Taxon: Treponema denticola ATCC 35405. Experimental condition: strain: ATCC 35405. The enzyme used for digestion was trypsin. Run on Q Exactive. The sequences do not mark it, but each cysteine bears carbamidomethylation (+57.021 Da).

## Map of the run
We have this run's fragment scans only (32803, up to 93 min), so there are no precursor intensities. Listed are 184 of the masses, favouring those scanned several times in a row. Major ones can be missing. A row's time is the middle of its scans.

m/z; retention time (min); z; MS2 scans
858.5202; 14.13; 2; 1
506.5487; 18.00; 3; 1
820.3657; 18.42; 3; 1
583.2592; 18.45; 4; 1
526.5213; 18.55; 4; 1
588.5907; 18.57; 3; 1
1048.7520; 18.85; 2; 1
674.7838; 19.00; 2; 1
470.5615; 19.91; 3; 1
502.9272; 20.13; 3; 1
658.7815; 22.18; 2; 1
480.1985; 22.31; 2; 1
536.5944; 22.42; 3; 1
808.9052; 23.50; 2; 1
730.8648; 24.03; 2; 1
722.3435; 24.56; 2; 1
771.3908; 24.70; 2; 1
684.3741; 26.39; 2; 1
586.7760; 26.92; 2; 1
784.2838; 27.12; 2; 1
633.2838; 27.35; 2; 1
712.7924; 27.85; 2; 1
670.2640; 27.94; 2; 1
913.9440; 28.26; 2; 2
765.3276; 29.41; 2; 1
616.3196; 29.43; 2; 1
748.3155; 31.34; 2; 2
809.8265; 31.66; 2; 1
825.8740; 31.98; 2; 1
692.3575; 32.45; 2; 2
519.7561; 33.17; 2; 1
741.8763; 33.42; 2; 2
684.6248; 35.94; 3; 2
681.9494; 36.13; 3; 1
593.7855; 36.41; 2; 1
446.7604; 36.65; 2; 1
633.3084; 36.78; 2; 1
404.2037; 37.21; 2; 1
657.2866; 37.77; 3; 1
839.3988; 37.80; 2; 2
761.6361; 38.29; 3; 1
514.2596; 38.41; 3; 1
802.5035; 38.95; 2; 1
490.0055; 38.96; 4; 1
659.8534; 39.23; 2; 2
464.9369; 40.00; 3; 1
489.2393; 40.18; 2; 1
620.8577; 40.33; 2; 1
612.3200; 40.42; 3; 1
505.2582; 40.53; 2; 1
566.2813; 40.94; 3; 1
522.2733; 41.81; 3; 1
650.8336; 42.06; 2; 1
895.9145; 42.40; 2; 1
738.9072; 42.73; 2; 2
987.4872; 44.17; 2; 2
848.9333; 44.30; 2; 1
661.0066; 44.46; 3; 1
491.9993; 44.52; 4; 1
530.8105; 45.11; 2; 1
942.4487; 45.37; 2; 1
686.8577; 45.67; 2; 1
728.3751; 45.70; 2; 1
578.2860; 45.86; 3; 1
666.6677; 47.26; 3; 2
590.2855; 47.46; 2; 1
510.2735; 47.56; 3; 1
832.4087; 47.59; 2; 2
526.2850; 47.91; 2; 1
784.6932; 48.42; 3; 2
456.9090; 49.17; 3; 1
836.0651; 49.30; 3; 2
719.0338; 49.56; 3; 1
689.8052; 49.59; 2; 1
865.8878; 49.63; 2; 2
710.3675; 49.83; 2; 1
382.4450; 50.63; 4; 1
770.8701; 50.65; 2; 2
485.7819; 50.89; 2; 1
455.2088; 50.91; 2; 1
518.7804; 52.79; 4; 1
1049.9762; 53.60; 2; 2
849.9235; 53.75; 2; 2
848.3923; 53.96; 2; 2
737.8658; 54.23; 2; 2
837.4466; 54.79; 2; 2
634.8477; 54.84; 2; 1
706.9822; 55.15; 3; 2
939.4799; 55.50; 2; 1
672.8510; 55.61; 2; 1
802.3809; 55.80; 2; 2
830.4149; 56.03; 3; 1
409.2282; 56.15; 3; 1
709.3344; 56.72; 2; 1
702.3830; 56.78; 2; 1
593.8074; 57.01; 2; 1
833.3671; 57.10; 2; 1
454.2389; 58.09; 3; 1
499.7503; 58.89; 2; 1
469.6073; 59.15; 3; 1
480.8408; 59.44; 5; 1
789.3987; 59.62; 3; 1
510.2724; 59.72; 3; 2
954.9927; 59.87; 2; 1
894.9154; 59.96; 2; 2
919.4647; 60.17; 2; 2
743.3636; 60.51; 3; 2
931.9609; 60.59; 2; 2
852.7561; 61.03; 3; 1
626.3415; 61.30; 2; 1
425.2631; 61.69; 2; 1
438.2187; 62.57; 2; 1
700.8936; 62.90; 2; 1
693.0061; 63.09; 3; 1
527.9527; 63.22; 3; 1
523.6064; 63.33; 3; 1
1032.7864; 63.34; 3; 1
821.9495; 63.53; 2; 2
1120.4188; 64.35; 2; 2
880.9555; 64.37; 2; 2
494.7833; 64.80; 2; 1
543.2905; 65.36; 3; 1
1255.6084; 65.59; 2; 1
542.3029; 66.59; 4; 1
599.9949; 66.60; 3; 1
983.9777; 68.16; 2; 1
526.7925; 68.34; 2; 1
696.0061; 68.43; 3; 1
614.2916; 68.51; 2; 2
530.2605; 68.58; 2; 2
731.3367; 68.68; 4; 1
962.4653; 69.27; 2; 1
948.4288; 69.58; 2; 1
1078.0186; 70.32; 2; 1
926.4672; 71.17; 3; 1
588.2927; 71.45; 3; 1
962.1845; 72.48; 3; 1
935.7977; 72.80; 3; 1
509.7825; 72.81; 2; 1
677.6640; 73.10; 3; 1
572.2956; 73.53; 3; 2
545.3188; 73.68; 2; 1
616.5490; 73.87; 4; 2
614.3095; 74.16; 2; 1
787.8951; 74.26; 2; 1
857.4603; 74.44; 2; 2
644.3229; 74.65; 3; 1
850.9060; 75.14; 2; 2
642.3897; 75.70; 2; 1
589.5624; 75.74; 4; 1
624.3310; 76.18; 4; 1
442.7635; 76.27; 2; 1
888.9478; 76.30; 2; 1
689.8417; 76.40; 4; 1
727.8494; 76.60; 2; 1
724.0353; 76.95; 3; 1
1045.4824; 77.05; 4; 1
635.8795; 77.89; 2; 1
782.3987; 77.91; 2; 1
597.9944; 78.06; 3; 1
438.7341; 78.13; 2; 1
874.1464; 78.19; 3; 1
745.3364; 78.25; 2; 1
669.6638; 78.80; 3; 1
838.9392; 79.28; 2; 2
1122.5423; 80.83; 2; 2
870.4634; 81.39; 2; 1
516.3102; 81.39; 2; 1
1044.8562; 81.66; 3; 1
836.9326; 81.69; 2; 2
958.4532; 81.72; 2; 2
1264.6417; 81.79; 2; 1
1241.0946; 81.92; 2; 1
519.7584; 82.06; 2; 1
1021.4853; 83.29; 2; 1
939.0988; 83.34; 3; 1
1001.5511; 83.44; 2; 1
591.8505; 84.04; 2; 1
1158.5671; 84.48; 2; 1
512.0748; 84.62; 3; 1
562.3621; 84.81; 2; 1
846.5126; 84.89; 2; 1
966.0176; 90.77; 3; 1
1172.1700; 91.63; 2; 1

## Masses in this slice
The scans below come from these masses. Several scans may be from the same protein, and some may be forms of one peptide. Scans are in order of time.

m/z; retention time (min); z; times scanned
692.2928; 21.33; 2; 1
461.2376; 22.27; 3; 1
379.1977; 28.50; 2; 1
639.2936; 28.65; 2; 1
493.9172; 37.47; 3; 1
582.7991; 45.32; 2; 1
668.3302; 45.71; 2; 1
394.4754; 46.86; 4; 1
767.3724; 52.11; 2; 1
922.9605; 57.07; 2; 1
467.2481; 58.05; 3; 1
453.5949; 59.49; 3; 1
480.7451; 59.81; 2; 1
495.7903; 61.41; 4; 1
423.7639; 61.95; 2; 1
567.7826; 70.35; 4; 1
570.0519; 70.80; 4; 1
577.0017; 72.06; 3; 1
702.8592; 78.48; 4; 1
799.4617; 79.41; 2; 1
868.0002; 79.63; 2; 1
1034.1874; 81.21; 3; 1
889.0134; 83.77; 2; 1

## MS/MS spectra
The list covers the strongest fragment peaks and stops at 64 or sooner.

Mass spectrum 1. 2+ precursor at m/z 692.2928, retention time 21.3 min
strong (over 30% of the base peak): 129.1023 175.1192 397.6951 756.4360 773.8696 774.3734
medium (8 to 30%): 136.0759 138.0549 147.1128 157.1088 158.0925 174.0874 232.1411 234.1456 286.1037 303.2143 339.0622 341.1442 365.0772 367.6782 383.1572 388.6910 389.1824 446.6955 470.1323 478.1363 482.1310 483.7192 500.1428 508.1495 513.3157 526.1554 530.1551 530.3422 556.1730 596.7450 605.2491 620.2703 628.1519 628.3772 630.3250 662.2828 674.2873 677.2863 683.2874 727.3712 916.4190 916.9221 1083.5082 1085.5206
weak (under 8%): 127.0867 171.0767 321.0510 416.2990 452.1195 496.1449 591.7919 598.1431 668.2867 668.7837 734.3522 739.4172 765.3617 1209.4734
Assignments: none made
Sequences that fit: unidentified

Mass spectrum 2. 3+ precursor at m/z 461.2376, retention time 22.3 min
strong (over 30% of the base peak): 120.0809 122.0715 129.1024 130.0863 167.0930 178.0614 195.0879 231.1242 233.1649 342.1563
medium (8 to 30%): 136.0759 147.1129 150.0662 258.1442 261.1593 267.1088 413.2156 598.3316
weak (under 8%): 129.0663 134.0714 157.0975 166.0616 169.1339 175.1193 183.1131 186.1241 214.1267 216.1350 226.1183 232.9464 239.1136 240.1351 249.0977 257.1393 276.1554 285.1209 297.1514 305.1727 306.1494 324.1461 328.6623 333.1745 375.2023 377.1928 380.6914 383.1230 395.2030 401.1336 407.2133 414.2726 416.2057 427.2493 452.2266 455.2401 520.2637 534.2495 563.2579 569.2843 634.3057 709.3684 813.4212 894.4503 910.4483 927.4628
Assignments:
y1 +K	147.1129
y2 +E	276.1554
y3 +H	413.2156
y5 +GK	598.3316
y7 +SQ	813.4212
y7^2	407.2133
y8 +N	927.4628
b2 +GH	195.0879
b3 +F	342.1563
b4 +L	455.2401
b5 +N	569.2843
b6^2 +S	328.6623
y1-H2O	129.1024
y1-NH3	130.0863
y2-H2O	258.1442
y3-H2O	395.2030
y6-NH3	709.3684
b3-H2O	324.1461
a2	167.0930
int(GK)	186.1241
int(FL-CO)	233.1649
int(HE-CO)	239.1136
int(HE-H2O)	249.0977
int(FL)	261.1593
int(HE)	267.1088
int(FLN)	375.2023
int(GKHE)	452.2266
imm. F	120.0809
Sequences that fit:
1. GHFLNSQGKHEK (confidence 0.99)
Source protein: TPR domain protein (TDE_1687, Q73M24)

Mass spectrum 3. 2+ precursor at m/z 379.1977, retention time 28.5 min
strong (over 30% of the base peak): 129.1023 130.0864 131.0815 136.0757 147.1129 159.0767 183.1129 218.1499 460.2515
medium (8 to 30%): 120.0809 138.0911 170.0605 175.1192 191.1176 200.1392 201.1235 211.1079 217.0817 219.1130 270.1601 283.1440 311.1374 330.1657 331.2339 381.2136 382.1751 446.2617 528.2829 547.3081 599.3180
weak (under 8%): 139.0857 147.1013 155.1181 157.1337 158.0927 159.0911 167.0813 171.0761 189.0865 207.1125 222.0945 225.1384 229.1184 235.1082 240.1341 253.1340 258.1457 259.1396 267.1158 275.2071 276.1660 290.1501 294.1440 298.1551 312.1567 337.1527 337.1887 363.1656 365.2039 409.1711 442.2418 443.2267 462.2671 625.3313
Assignments:
y1 +K	147.1129
y2 +A	218.1499
y3 +Y	381.2136
y4 +F	528.2829
y5 +A	599.3180
b2 +SA	159.0767
y1-H2O	129.1023
y1-NH3	130.0864
y2-H2O	200.1392
y2-NH3	201.1235
a2	131.0815
int(AF-CO)	191.1176
int(YA-CO)	207.1125
int(AF)	219.1130
int(YA)	235.1082
int(FY-CO)	283.1440
int(AAF)	290.1501
int(FY)	311.1374
int(AFY)	382.1751
imm. F	120.0809
imm. Y	136.0757
Sequences that fit:
1. SAAFYAK (confidence 0.99)
Source protein: TPR domain protein (TDE_1687, Q73M24)

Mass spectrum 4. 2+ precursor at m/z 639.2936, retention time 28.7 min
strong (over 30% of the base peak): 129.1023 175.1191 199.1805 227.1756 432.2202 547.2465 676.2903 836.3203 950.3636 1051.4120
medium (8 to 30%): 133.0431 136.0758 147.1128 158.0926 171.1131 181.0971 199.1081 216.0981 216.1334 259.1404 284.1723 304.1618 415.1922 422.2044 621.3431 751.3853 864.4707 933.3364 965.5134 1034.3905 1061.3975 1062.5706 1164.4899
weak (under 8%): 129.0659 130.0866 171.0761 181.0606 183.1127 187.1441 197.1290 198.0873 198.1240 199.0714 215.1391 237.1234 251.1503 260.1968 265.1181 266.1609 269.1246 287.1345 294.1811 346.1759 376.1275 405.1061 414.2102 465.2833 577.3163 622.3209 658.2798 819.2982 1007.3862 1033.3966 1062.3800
Assignments:
y1 +R	175.1191
y2 +E	304.1618
y3 +Q	432.2202
y4 +D	547.2465
y5 +E	676.2903
y6 +C	836.3203
y7 +N	950.3636
y8 +T	1051.4120
y9 +L	1164.4899
b2 +LL	227.1756
y1-NH3	158.0926
y2-NH3	287.1345
y3-H2O	414.2102
y3-NH3	415.1922
y5-H2O	658.2798
y6-NH3	819.2982
y7-NH3	933.3364
y8-H2O	1033.3966
y8-NH3	1034.3905
a2	199.1805
int(LT-CO)	187.1441
int(LT-H2O)	197.1290
int(TN-H2O)	198.0873
int(LT)	215.1391
int(TN)	216.0981
int(TNC)	376.1275
int(CED)	405.1061
imm. C(cam)	133.0431
Sequences that fit:
1. LLTNCEDQER (confidence 0.99)
Source protein: TPR domain protein (TDE_1687, Q73M24)

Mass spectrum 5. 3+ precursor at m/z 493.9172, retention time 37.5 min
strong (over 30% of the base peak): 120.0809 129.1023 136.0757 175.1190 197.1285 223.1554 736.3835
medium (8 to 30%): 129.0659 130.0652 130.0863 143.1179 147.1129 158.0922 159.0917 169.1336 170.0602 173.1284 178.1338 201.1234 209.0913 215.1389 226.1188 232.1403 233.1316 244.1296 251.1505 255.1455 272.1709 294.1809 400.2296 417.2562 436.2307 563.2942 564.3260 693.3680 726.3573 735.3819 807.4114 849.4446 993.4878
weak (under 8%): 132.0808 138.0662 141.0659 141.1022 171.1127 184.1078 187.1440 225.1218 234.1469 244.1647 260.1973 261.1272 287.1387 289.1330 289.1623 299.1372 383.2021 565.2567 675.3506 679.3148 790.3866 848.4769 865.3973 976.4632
Assignments:
y1 +K	147.1129
y3 +NR	417.2562
y4 +F	564.3260
y5 +E	693.3680
y6 +N	807.4114
y7 +W	993.4878
y10^2 +IDK	675.3506
y1-H2O	129.1023
y1-NH3	130.0863
y3-NH3	400.2296
y6-NH3	790.3866
y7-NH3	976.4632
b2-H2O	225.1218
a2	215.1389
imm. F	120.0809
imm. W	159.0917
Sequences that fit:
1. EIDKWNEFNRK at M+1 (confidence 0.99)
Source protein: Histidine kinase/HSP90-like ATPase domain-containing protein (TDE_1121, Q73NN1)

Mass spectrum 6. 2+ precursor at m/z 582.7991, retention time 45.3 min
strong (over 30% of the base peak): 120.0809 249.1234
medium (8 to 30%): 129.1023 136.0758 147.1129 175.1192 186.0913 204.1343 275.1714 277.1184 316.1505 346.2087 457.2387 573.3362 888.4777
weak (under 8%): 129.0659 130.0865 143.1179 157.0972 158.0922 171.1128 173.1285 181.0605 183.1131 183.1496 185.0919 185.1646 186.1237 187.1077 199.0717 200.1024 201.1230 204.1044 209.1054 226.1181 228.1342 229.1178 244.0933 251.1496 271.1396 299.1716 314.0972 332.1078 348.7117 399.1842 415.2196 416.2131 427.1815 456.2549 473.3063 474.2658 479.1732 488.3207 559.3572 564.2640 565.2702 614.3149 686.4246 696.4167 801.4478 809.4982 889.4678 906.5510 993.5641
Assignments:
y1 +K	147.1129
y2 +G	204.1343
y3 +A	275.1714
y4 +A	346.2087
y5 +Q	474.2658
y6 +V	573.3362
y7 +I	686.4246
y8 +D	801.4478
y9 +S	888.4777
b2 +FE	277.1184
b4 +SD	479.1732
y1-H2O	129.1023
y1-NH3	130.0865
y2-H2O	186.1237
y2-NH3	187.1077
y5-NH3	457.2387
a2	249.1234
int(AG)	129.0659
int(QA)	200.1024
int(DI-CO)	201.1230
int(VQ)	228.1342
int(DI)	229.1178
int(QAA)	271.1396
int(VQA)	299.1716
int(ESD-H2O)	314.0972
int(SDI)	316.1505
int(ESD)	332.1078
int(SDIV)	415.2196
imm. F	120.0809
Sequences that fit:
1. FESDIVQAAGK (confidence 0.99)
Source protein: TPR domain protein (TDE_1687, Q73M24)

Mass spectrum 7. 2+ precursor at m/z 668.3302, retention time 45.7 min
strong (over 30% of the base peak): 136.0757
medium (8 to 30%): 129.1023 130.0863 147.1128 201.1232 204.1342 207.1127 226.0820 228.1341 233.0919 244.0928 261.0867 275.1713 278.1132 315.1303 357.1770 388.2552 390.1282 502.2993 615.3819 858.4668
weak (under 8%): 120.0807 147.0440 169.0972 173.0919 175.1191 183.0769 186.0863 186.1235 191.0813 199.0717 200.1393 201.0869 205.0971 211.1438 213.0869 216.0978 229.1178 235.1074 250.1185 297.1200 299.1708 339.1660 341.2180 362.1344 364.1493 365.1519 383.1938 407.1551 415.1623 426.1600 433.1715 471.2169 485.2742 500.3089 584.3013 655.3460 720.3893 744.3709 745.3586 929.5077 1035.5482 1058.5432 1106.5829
Assignments:
y1 +K	147.1128
y2 +G	204.1342
y3 +A	275.1713
y4 +L	388.2552
y5 +N	502.2993
y6 +L	615.3819
y8 +NE	858.4668
y9 +A	929.5077
y10 +E	1058.5432
b2 +YN	278.1132
b3 +E	407.1551
y1-H2O	129.1023
y1-NH3	130.0863
y2-H2O	186.1235
y5-NH3	485.2742
b2-NH3	261.0867
b3-NH3	390.1282
a2	250.1185
int(EA-CO)	173.0919
int(EA-H2O)	183.0769
int(AN)	186.0863
int(LN-CO)	200.1393
int(EA)	201.0869
int(NE-CO)	216.0978
int(NE-H2O)	226.0820
int(LN)	228.1341
int(NE)	244.0928
int(NEA-H2O)	297.1200
int(NLA)	299.1708
int(NEA)	315.1303
int(NEL-H2O)	339.1660
int(LNL)	341.2180
int(NEL)	357.1770
int(NELN)	471.2169
imm. Y	136.0757
Sequences that fit:
1. YNEANELNLAGK (confidence 0.99)
Source protein: TPR domain protein (TDE_1687, Q73M24)

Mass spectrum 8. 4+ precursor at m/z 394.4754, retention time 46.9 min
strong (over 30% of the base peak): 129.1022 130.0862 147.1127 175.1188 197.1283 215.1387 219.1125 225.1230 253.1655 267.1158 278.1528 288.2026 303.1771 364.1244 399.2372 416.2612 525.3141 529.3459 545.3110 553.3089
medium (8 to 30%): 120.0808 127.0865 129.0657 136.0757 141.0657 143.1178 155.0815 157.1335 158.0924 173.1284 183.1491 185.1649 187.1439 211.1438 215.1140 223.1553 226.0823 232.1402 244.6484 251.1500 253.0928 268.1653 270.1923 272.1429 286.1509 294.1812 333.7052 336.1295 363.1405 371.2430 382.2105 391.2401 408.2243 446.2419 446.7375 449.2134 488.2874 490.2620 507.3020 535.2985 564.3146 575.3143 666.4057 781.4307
Assignments:
y1 +R	175.1188
y2 +G	232.1402
y3 +A	303.1771
y4 +L	416.2612
y5 +I	529.3459
y7 +DH	781.4307
b2 +LR	270.1923
b3 +E	399.2372
b5 +PG	553.3089
y1-NH3	158.0924
y2-NH3	215.1140
y3-NH3	286.1509
b2-NH3	253.1655
b2-NH3^2	127.0865
b3-NH3	382.2105
b5-H2O	535.2985
b8-H2O^2	446.2419
a3	371.2430
a5	525.3141
int(PGI)	268.1653
Sequences that fit:
1. LREPGIQDHILAGR (confidence 0.99)
Source protein: TPR domain protein (TDE_1687, Q73M24)

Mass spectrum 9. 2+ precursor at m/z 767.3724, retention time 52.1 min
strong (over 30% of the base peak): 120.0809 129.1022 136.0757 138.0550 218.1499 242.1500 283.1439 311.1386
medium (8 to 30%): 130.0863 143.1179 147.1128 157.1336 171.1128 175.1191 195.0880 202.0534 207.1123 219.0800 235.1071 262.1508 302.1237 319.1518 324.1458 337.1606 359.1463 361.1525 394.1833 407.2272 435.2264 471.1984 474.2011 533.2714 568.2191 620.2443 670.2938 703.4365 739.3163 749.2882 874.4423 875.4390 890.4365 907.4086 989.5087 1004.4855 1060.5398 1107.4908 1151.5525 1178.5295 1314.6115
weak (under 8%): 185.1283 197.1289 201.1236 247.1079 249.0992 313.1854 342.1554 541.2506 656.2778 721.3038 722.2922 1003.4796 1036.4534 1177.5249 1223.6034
Assignments:
y1 +K	147.1128
y2 +A	218.1499
y4 +WE	533.2714
y7 +DNK	890.4365
y8 +V	989.5087
y9 +A	1060.5398
y10 +Y	1223.6034
b2 +FY	311.1386
b3 +Y	474.2011
y1-H2O	129.1022
y1-NH3	130.0863
y2-NH3	201.1236
a2	283.1439
imm. F	120.0809
imm. Y	136.0757
Sequences that fit:
1. FYYAVDNKWEAK (confidence 0.99)
Source protein: TPR domain protein (TDE_1687, Q73M24)

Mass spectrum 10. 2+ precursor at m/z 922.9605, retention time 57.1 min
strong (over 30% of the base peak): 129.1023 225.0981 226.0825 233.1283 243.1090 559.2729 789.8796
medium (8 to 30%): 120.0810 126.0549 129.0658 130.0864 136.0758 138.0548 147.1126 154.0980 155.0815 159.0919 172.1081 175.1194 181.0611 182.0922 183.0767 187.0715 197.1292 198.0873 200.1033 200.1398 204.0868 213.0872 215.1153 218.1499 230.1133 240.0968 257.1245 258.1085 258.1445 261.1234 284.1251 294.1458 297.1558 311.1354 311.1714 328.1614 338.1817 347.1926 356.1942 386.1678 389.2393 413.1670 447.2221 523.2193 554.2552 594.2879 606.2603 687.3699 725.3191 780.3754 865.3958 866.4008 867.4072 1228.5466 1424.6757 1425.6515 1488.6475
Assignments: none made
Sequences that fit: unknown

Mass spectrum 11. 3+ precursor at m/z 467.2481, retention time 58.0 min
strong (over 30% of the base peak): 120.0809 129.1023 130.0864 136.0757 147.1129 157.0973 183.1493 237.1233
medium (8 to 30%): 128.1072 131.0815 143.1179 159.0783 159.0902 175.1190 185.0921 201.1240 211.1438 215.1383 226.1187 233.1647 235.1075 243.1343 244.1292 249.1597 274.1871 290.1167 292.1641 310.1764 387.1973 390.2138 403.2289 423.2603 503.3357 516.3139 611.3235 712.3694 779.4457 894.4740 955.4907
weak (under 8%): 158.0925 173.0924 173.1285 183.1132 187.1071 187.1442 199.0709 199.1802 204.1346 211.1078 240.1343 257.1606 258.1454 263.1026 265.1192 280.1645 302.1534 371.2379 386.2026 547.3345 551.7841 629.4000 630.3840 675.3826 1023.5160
Assignments:
y1 +K	147.1129
y2 +Y	310.1764
y3 +L	423.2603
y5 +GM	611.3235
y6 +T	712.3694
y8 +DK	955.4907
y9^2 +F	551.7841
b2 +SP	185.0921
y1-H2O	129.1023
y1-NH3	130.0864
y2-H2O	292.1641
b3-H2O	280.1645
b7-H2O^2	386.2026
a2	157.0973
int(TG-CO)	131.0815
int(TG)	159.0783
int(PL-CO)	183.1493
int(PL)	211.1438
int(FD-CO)	235.1075
int(DK)	244.1292
int(FD)	263.1026
int(TGM)	290.1167
int(GML)	302.1534
imm. F	120.0809
imm. Y	136.0757
Sequences that fit:
1. SPLFDKTGMLYK (confidence 0.99)
Source protein: Histidine kinase/HSP90-like ATPase domain-containing protein (TDE_1121, Q73NN1)

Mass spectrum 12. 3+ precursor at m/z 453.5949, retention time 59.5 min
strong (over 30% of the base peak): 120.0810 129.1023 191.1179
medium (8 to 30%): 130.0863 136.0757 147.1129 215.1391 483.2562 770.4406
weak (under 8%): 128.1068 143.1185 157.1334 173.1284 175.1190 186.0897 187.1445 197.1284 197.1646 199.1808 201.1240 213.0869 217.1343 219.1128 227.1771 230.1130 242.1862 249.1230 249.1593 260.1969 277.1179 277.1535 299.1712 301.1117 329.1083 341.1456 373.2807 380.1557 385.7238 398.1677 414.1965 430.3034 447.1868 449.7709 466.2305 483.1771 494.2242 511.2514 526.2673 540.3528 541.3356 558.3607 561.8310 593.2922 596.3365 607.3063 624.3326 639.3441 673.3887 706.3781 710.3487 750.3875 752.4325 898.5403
Assignments:
y1 +K	147.1129
y2 +L	260.1969
y3 +L	373.2807
y3^2	187.1445
y4 +G	430.3034
y5 +Q	558.3607
y6 +D	673.3887
y7 +P	770.4406
y7^2	385.7238
y8 +K	898.5403
y8^2	449.7709
b2 +AF	219.1128
y1-H2O	129.1023
y1-NH3	130.0863
y2-H2O	242.1862
y5-NH3	541.3356
y7-H2O	752.4325
y10-H2O^2	561.8310
a2	191.1179
int(LL-CO)	199.1808
int(PD)	213.0869
int(LL)	227.1771
int(FE-CO)	249.1230
int(FE)	277.1179
int(QGL)	299.1712
int(DQG)	301.1117
int(PDQ)	341.1456
int(PDQG)	398.1677
int(DQGL)	414.1965
int(PDQGL)	511.2514
int(PDQGLL)	624.3326
imm. F	120.0810
Sequences that fit:
1. AFELKPDQGLLK (confidence 0.99)
Source protein: TPR domain protein (TDE_1687, Q73M24)

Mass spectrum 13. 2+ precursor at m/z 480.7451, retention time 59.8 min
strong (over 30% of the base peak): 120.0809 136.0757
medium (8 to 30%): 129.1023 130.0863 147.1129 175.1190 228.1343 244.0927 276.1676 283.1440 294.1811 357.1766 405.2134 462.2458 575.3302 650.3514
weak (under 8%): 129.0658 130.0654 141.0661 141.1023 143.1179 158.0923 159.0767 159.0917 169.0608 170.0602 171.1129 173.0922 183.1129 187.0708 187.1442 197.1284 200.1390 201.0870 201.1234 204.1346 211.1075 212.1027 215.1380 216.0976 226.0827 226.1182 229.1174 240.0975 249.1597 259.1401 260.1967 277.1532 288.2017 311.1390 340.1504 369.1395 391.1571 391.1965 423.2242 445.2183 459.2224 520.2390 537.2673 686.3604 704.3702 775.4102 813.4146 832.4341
Assignments:
y1 +K	147.1129
y2 +F	294.1811
y3 +E	423.2242
y4 +N	537.2673
y5 +L	650.3514
y6 +Y	813.4146
b2 +FY	311.1390
y1-H2O	129.1023
y1-NH3	130.0863
y2-NH3	277.1532
y3-H2O	405.2134
y4-NH3	520.2390
a2	283.1440
int(LN-CO)	200.1390
int(NE-CO)	216.0976
int(NE-H2O)	226.0827
int(LN)	228.1343
int(NE)	244.0927
int(LNE)	357.1766
int(YLN)	391.1965
imm. F	120.0809
imm. Y	136.0757
Sequences that fit:
1. FYLNEFK (confidence 0.99)
Source protein: TPR domain protein (TDE_1687, Q73M24)

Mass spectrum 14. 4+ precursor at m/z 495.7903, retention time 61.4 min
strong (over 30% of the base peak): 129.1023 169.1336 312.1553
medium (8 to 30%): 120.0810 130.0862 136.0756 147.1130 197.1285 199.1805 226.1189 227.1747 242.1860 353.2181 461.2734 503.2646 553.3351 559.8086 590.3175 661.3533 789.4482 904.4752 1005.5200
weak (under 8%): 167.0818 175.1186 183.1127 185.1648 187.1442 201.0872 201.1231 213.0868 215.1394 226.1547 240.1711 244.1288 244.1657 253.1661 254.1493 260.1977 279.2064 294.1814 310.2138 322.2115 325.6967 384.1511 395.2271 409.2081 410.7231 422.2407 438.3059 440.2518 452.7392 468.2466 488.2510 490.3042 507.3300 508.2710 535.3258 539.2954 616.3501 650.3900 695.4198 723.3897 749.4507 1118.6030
Assignments:
y1 +K	147.1130
y2 +I	260.1977
y4 +NS	461.2734
y5 +E	590.3175
y6 +A	661.3533
y7 +K	789.4482
y7^2	395.2271
y8 +D	904.4752
y8^2	452.7392
y9 +T	1005.5200
y9^2	503.2646
y10 +L	1118.6030
y10^2	559.8086
y11^2 +L	616.3501
b2 +LK	242.1860
b4 +PV	438.3059
b5 +D	553.3351
b6 +P	650.3900
b6^2	325.6967
b7 +V	749.4507
y1-H2O	129.1023
y1-NH3	130.0862
b3-NH3	322.2115
b5-H2O	535.3258
int(PVL)	310.2138
int(PVD)	312.1553
int(PVDP)	409.2081
int(KPVD)	440.2518
Sequences that fit:
1. LKPVDPVLLTDKAENSIK (confidence 0.99)
Source protein: TPR domain protein (TDE_1687, Q73M24)

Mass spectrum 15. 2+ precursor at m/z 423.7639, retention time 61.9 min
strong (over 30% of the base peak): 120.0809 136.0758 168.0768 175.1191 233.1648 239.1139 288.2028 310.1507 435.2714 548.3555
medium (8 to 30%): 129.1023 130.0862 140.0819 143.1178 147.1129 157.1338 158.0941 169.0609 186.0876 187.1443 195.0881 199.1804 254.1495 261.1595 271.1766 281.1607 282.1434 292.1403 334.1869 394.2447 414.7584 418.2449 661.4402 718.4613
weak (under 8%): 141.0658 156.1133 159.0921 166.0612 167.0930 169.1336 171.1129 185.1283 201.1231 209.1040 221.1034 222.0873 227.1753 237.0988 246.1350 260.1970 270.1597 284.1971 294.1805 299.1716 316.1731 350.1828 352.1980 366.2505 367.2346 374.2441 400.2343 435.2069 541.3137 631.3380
Assignments:
y1 +R	175.1191
y2 +I	288.2028
y3 +F	435.2714
y4 +I	548.3555
y5 +I	661.4402
y6 +G	718.4613
b2 +QG	186.0876
b3 +I	299.1716
y3-NH3	418.2449
b2-H2O	168.0768
b2-NH3	169.0609
b3-H2O	281.1607
b3-NH3	282.1434
b4-H2O	394.2447
b5-H2O	541.3137
a2	158.0941
a3	271.1766
precursor-H2O^2	414.7584
int(GI-CO)	143.1178
int(GI)	171.1129
int(II-CO)	199.1804
int(II)	227.1753
int(IF-CO)	233.1648
int(IF)	261.1595
int(GII)	284.1971
int(IIF)	374.2441
imm. F	120.0809
Sequences that fit:
1. QGIIFIR (confidence 0.99)
Source protein: PHP domain protein (TDE_2618, Q73JF7)

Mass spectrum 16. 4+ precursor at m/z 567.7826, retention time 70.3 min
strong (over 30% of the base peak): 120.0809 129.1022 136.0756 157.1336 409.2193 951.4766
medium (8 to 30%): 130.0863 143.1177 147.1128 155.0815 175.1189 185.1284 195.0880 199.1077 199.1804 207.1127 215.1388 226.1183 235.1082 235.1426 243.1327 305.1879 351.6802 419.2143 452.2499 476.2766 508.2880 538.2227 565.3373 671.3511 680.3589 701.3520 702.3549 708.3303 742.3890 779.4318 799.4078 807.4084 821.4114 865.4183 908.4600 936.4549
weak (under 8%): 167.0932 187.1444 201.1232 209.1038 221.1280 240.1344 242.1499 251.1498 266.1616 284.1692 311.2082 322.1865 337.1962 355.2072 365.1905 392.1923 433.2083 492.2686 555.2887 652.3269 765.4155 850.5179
Assignments:
y1 +R	175.1189
y2 +F	322.1865
y3 +S	409.2193
y4 +V	508.2880
y5 +Y	671.3511
y6 +A	742.3890
y7 +G	799.4078
b2 +LE	243.1327
y3-NH3	392.1923
a2	215.1388
int(LGA)	242.1499
imm. F	120.0809
imm. Y	136.0756
Sequences that fit:
1. LECLHKQDFANLGAYVSFR (confidence 0.90)
Source protein: Histidine kinase/HSP90-like ATPase domain-containing protein (TDE_1121, Q73NN1)

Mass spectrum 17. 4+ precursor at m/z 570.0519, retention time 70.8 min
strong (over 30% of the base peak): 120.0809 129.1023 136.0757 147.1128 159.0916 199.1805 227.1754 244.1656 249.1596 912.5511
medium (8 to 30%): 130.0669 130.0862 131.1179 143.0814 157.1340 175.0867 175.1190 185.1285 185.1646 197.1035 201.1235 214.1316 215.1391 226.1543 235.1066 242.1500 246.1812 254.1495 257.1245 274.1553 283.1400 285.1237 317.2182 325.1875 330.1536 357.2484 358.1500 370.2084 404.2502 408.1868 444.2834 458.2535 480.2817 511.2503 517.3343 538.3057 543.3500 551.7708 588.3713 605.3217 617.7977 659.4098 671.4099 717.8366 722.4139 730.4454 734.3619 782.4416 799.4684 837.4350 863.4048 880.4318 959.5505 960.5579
Assignments:
y1 +K	147.1128
y2 +V	246.1812
y3 +A	317.2182
y4 +S	404.2502
y5 +I	517.3343
y6 +A	588.3713
y7 +A	659.4098
y8 +A	730.4454
b2 +GR	214.1316
b4 +PF	458.2535
b5 +F	605.3217
b6 +E	734.3619
b7 +E	863.4048
b10^2 +KEN	617.7977
b12^2 +AE	717.8366
y1-H2O	129.1023
y1-NH3	130.0862
b2-NH3	197.1035
b9-H2O^2	551.7708
imm. F	120.0809
Sequences that fit:
1. GRPFFEEKENAELAAAISAVK (confidence 0.99)
Source protein: PHP domain protein (TDE_2618, Q73JF7)
Further peaks fit a co-eluting peptide: LLLQQVSLPK (2+), giving b2 227.1754, y2 244.1656, y3 357.2484, y4 444.2834, y5 543.3500, y6 671.4099, y7 799.4684, y8 912.5511

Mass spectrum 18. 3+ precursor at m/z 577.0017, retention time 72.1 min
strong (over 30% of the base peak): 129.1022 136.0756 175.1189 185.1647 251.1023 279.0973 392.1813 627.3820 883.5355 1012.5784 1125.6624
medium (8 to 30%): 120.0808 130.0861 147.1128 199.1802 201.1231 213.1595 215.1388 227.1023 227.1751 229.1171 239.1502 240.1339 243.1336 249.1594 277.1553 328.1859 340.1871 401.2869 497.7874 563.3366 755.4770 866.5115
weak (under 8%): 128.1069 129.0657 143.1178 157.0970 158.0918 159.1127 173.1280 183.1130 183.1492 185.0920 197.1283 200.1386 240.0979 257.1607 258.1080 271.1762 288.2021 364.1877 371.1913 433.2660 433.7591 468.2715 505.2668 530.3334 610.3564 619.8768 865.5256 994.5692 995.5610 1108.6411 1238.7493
Assignments:
y1 +R	175.1189
y2 +I	288.2021
y3 +I	401.2869
y4 +E	530.3334
y5 +P	627.3820
y6 +K	755.4770
y7 +Q	883.5355
y8 +E	1012.5784
y9 +L	1125.6624
y9^2	563.3366
y10 +I	1238.7493
y10^2	619.8768
b2 +VL	213.1595
b3 +D	328.1859
y1-NH3	158.0918
y2-NH3	271.1762
y5-NH3	610.3564
y7-H2O	865.5256
y7-NH3	866.5115
y7-H2O^2	433.2660
y7-NH3^2	433.7591
y8-H2O	994.5692
y8-NH3	995.5610
y8-H2O^2	497.7874
y9-NH3	1108.6411
a2	185.1647
int(IL-CO)	199.1802
int(LD-CO)	201.1231
int(LE-CO)	215.1388
int(PE)	227.1023
int(IL)	227.1751
int(LD)	229.1171
int(EQ-H2O)	240.0979
int(LE)	243.1336
int(YI-CO)	249.1594
int(DY-CO)	251.1023
int(QK)	257.1607
int(EQ)	258.1080
int(YI)	277.1553
int(DY)	279.0973
int(PEI)	340.1871
int(LEQ)	371.1913
int(LDY)	392.1813
int(LDYI)	505.2668
imm. Y	136.0756
Sequences that fit:
1. VLDYILEQKPEIIR (confidence 0.99)
Source protein: Glycosyl transferase, group 1 family protein (TDE_1427, Q73MT0)

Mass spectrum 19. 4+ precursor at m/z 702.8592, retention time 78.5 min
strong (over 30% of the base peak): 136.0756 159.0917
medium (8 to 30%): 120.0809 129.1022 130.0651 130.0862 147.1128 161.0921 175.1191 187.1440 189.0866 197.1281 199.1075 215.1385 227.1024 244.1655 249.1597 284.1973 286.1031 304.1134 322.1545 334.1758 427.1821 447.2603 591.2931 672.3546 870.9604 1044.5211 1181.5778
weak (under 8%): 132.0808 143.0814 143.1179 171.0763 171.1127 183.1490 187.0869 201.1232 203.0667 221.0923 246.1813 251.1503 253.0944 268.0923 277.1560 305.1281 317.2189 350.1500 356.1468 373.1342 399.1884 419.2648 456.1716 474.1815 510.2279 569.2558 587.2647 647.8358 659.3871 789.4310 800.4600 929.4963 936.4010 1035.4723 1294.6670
Assignments:
y1 +K	147.1128
y2 +V	246.1813
y3 +A	317.2189
y6 +PEE	672.3546
y7 +K	800.4600
y8 +E	929.4963
y9 +D	1044.5211
y10 +H	1181.5778
y10^2	591.2931
y11 +I	1294.6670
y11^2	647.8358
y14^2 +GLL	789.4310
y15^2 +Y	870.9604
b2 +TS	189.0866
b3 +D	304.1134
y1-H2O	129.1022
y1-NH3	130.0862
b2-H2O	171.0763
b3-H2O	286.1031
b4-H2O	373.1342
b5-H2O	474.1815
b6-H2O	587.2647
b8-H2O	936.4010
a2	161.0921
int(GL-CO)	143.1179
int(GL)	171.1127
int(TI-CO)	187.1440
int(TI-H2O)	197.1281
int(PE-CO)	199.1075
int(SD)	203.0667
int(TI)	215.1385
int(YG)	221.0923
int(PE)	227.1024
int(YL-CO)	249.1597
int(IH)	251.1503
int(HD)	253.0944
int(YL)	277.1560
int(GLL)	284.1973
int(WY-CO)	322.1545
int(LYG)	334.1758
int(WY)	350.1500
int(PEE)	356.1468
int(PEEA)	427.1821
int(LYGL)	447.2603
int(HDEK)	510.2279
imm. Y	136.0756
imm. W	159.0917
Sequences that fit:
1. TSDSTIWYLYGLLIHDEKPEEAVK at M+1 (confidence 0.99)
Source protein: TPR domain protein (TDE_1687, Q73M24)

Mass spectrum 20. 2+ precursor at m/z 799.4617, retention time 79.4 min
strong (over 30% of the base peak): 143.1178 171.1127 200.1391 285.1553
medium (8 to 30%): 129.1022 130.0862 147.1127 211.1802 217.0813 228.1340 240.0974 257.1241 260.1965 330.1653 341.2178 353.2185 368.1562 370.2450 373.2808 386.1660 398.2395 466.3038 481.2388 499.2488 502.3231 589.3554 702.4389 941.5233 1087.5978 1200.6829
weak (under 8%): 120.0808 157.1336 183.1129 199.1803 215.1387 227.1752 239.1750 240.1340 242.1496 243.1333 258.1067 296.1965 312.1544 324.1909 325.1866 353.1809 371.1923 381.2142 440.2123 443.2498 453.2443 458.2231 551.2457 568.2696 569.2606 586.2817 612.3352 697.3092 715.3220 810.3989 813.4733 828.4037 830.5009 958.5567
Assignments:
y1 +K	147.1127
y2 +I	260.1965
y3 +I	373.2808
y4 +E	502.3231
y5 +S	589.3554
y6 +I	702.4389
y7 +Q	830.5009
y8 +Q	958.5567
y9 +E	1087.5978
y10 +L	1200.6829
b2 +GI	171.1127
b3 +N	285.1553
b4 +L	398.2395
y1-H2O	129.1022
y1-NH3	130.0862
y7-NH3	813.4733
y8-NH3	941.5233
b4-NH3	381.2142
a2	143.1178
a4	370.2450
int(LL-CO)	199.1803
int(IN-CO)	200.1391
int(LE-CO)	215.1387
int(SE)	217.0813
int(LL)	227.1752
int(IN)	228.1340
int(EQ-H2O)	240.0974
int(QI)	242.1496
int(LE)	243.1333
int(QQ)	257.1241
int(EQ)	258.1067
int(ISE-H2O)	312.1544
int(ISE)	330.1653
int(INL)	341.2178
int(LEQ-H2O)	353.1809
int(EQQ-H2O)	368.1562
int(LEQ)	371.1923
int(EQQ)	386.1660
int(ISEI)	443.2498
int(QISE)	458.2231
int(LEQQ)	499.2488
Sequences that fit:
1. GINLLEQQISEIIK (confidence 0.99)
Source protein: Histidine kinase/HSP90-like ATPase domain-containing protein (TDE_1121, Q73NN1)

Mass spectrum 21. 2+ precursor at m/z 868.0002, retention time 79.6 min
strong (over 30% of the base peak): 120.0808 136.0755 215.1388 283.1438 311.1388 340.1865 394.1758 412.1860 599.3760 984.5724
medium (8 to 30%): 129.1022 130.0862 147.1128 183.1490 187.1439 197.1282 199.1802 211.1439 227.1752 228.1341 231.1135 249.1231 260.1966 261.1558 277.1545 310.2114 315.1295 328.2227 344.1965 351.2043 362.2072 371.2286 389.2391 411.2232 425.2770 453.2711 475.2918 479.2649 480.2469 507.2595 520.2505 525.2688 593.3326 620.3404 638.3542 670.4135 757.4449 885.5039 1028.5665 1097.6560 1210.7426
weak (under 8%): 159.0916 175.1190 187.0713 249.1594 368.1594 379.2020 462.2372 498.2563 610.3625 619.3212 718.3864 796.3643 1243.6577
Assignments:
y1 +K	147.1128
y2 +I	260.1966
y3 +E	389.2391
y5 +PL	599.3760
y6 +A	670.4135
y7 +S	757.4449
y8 +Q	885.5039
y9 +V	984.5724
y10 +I	1097.6560
y11 +L	1210.7426
b2 +YF	311.1388
b3 +T	412.1860
b4 +L	525.2688
b5 +L	638.3542
y1-H2O	129.1022
y1-NH3	130.0862
y3-H2O	371.2286
b3-H2O	394.1758
b4-H2O	507.2595
b5-H2O	620.3404
a2	283.1438
a5	610.3625
int(PL-CO)	183.1490
int(TL-CO)	187.1439
int(TL-H2O)	197.1282
int(LL-CO)	199.1802
int(PL)	211.1439
int(TL)	215.1388
int(LL)	227.1752
int(VQ)	228.1341
int(FT-H2O)	231.1135
int(FT)	249.1231
int(TLL-H2O)	310.2114
int(TLL)	328.2227
int(PLE)	340.1865
int(FTL-H2O)	344.1965
int(FTL)	362.2072
int(APLE)	411.2232
int(PLEI)	453.2711
int(FTLL)	475.2918
imm. F	120.0808
imm. Y	136.0755
Sequences that fit:
1. YFTLLIVQSAPLEIK (confidence 0.90)
Source protein: Histidine kinase/HSP90-like ATPase domain-containing protein (TDE_1121, Q73NN1)

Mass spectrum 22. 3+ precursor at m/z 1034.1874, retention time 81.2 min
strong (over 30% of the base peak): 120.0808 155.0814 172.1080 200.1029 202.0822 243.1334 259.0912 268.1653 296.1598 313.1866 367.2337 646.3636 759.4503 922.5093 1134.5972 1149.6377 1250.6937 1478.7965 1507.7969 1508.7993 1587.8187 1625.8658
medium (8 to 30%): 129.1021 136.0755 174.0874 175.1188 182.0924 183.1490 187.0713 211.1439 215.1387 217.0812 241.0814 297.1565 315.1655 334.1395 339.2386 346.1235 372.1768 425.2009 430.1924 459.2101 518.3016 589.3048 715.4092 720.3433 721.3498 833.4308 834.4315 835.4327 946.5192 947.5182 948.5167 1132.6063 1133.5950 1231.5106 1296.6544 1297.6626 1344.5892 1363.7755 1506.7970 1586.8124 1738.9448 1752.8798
Assignments:
y4	518.3016
y5 +Q	646.3636
y6 +I	759.4503
y7 +Y	922.5093
y9 +NL	1149.6377
y10 +T	1250.6937
y11 +L	1363.7755
y12 +D	1478.7965
y13 +F	1625.8658
y14 +L	1738.9448
b2 +QA	200.1029
b3 +I	313.1866
y1-H2O	129.1021
y9-NH3	1132.6063
b2-H2O	182.0924
b3-NH3	296.1598
b4-NH3	425.2009
b11-H2O	1231.5106
b12-H2O	1344.5892
a2	172.1080
int(EFG)	334.1395
int(ESE)	346.1235
int(IEE)	372.1768
int(SEEL)	459.2101
imm. F	120.0808
imm. Y	136.0755
Sequences that fit:
1. QAIEEFGESEELLFDLTNLYIQTNRK (confidence 0.90)
Source protein: TPR domain protein (TDE_1687, Q73M24)

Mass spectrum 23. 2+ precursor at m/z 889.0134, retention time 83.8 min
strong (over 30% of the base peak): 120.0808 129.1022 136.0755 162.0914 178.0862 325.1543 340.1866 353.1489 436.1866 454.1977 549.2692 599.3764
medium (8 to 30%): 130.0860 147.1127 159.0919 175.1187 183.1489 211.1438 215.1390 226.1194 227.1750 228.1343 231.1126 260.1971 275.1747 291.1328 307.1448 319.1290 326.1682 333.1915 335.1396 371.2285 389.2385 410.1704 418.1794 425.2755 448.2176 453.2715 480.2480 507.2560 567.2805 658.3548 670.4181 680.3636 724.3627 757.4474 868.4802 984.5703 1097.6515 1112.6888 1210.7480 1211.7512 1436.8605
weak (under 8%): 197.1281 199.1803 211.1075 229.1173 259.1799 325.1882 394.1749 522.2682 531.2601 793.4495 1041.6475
Relative to scan 21, the neutral mass is about 42.03 Da heavier. Recurring here: that scan's y2, y3, y5, y6, y7, y9, y10 and y11.
Assignments:
y1 +K	147.1127
y2 +I	260.1971
y3 +E	389.2385
y5 +PL	599.3764
y6 +A	670.4181
y7 +S	757.4474
y9 +VQ	984.5703
y10 +I	1097.6515
y11 +L	1210.7480
b2 +(ac)-YF	353.1489
b3 +T	454.1977
b4 +L	567.2805
b5 +L	680.3636
b6 +I	793.4495
y1-H2O	129.1022
y1-NH3	130.0860
y3-H2O	371.2285
y8-NH3	868.4802
b2-H2O	335.1396
b3-H2O	436.1866
b4-H2O	549.2692
a1	178.0862
a2	325.1543
int(PL-CO)	183.1489
int(TL-H2O)	197.1281
int(LL-CO)	199.1803
int(PL)	211.1438
int(TL)	215.1390
int(LL)	227.1750
int(VQ)	228.1343
int(PLE)	340.1866
int(PLEI)	453.2715
imm. F	120.0808
imm. Y	136.0755
y11+i	1211.7512
Sequences that fit:
1. (ac)-YFTLLIVQSAPLEIK (confidence 0.90)
Source protein: Histidine kinase/HSP90-like ATPase domain-containing protein (TDE_1121, Q73NN1)

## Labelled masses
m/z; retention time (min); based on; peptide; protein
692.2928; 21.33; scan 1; unknown; -
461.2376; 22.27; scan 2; GHFLNSQGKHEK; TPR domain protein (Q73M24)
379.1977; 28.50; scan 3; SAAFYAK; TPR domain protein (Q73M24)
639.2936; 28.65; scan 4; LLTNCEDQER; TPR domain protein (Q73M24)
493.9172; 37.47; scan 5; EIDKWNEFNRK at M+1; Histidine kinase/HSP90-like ATPase domain-containing protein (Q73NN1)
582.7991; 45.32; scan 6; FESDIVQAAGK; TPR domain protein (Q73M24)
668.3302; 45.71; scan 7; YNEANELNLAGK; TPR domain protein (Q73M24)
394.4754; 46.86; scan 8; LREPGIQDHILAGR; TPR domain protein (Q73M24)
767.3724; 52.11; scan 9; FYYAVDNKWEAK; TPR domain protein (Q73M24)
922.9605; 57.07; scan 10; unknown; -
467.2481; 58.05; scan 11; SPLFDKTGMLYK; Histidine kinase/HSP90-like ATPase domain-containing protein (Q73NN1)
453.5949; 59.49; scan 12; AFELKPDQGLLK; TPR domain protein (Q73M24)
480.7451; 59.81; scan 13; FYLNEFK; TPR domain protein (Q73M24)
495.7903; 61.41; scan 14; LKPVDPVLLTDKAENSIK; TPR domain protein (Q73M24)
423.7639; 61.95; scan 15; QGIIFIR; PHP domain protein (Q73JF7)
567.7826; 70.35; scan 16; LECLHKQDFANLGAYVSFR; Histidine kinase/HSP90-like ATPase domain-containing protein (Q73NN1)
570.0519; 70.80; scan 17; GRPFFEEKENAELAAAISAVK; PHP domain protein (Q73JF7)
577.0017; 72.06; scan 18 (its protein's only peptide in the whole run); VLDYILEQKPEIIR; Glycosyl transferase, group 1 family protein (Q73MT0) (rests on one peptide)
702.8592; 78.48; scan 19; TSDSTIWYLYGLLIHDEKPEEAVK at M+1; TPR domain protein (Q73M24)
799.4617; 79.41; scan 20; GINLLEQQISEIIK; Histidine kinase/HSP90-like ATPase domain-containing protein (Q73NN1)
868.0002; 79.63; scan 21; YFTLLIVQSAPLEIK; Histidine kinase/HSP90-like ATPase domain-containing protein (Q73NN1)
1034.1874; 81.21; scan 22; QAIEEFGESEELLFDLTNLYIQTNRK; TPR domain protein (Q73M24)
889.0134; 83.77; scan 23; (ac)-YFTLLIVQSAPLEIK; Histidine kinase/HSP90-like ATPase domain-containing protein (Q73NN1)

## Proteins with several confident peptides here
- Scans 2, 3, 4, 6, 7, 8, 9, 12, 13, 14, 19 and 22: 12 peptides of TPR domain protein (TDE_1687, Q73M24). These scans cover residues 197-207, 223-229, 281-294, 362-404, 452-463, 474-497, 644-661, 707-732 and 741-750 of its 760 residues.
- Scans 5, 11, 16, 20, 21 and 23: 5 peptides of Histidine kinase/HSP90-like ATPase domain-containing protein (TDE_1121, Q73NN1). These scans cover residues 13-24, 35-63, 102-112 and 114-132 of its 180 residues.
- Scans 15 and 17: 2 peptides of PHP domain protein (TDE_2618, Q73JF7). These scans cover residues 53-59 and 159-179 of its 291 residues.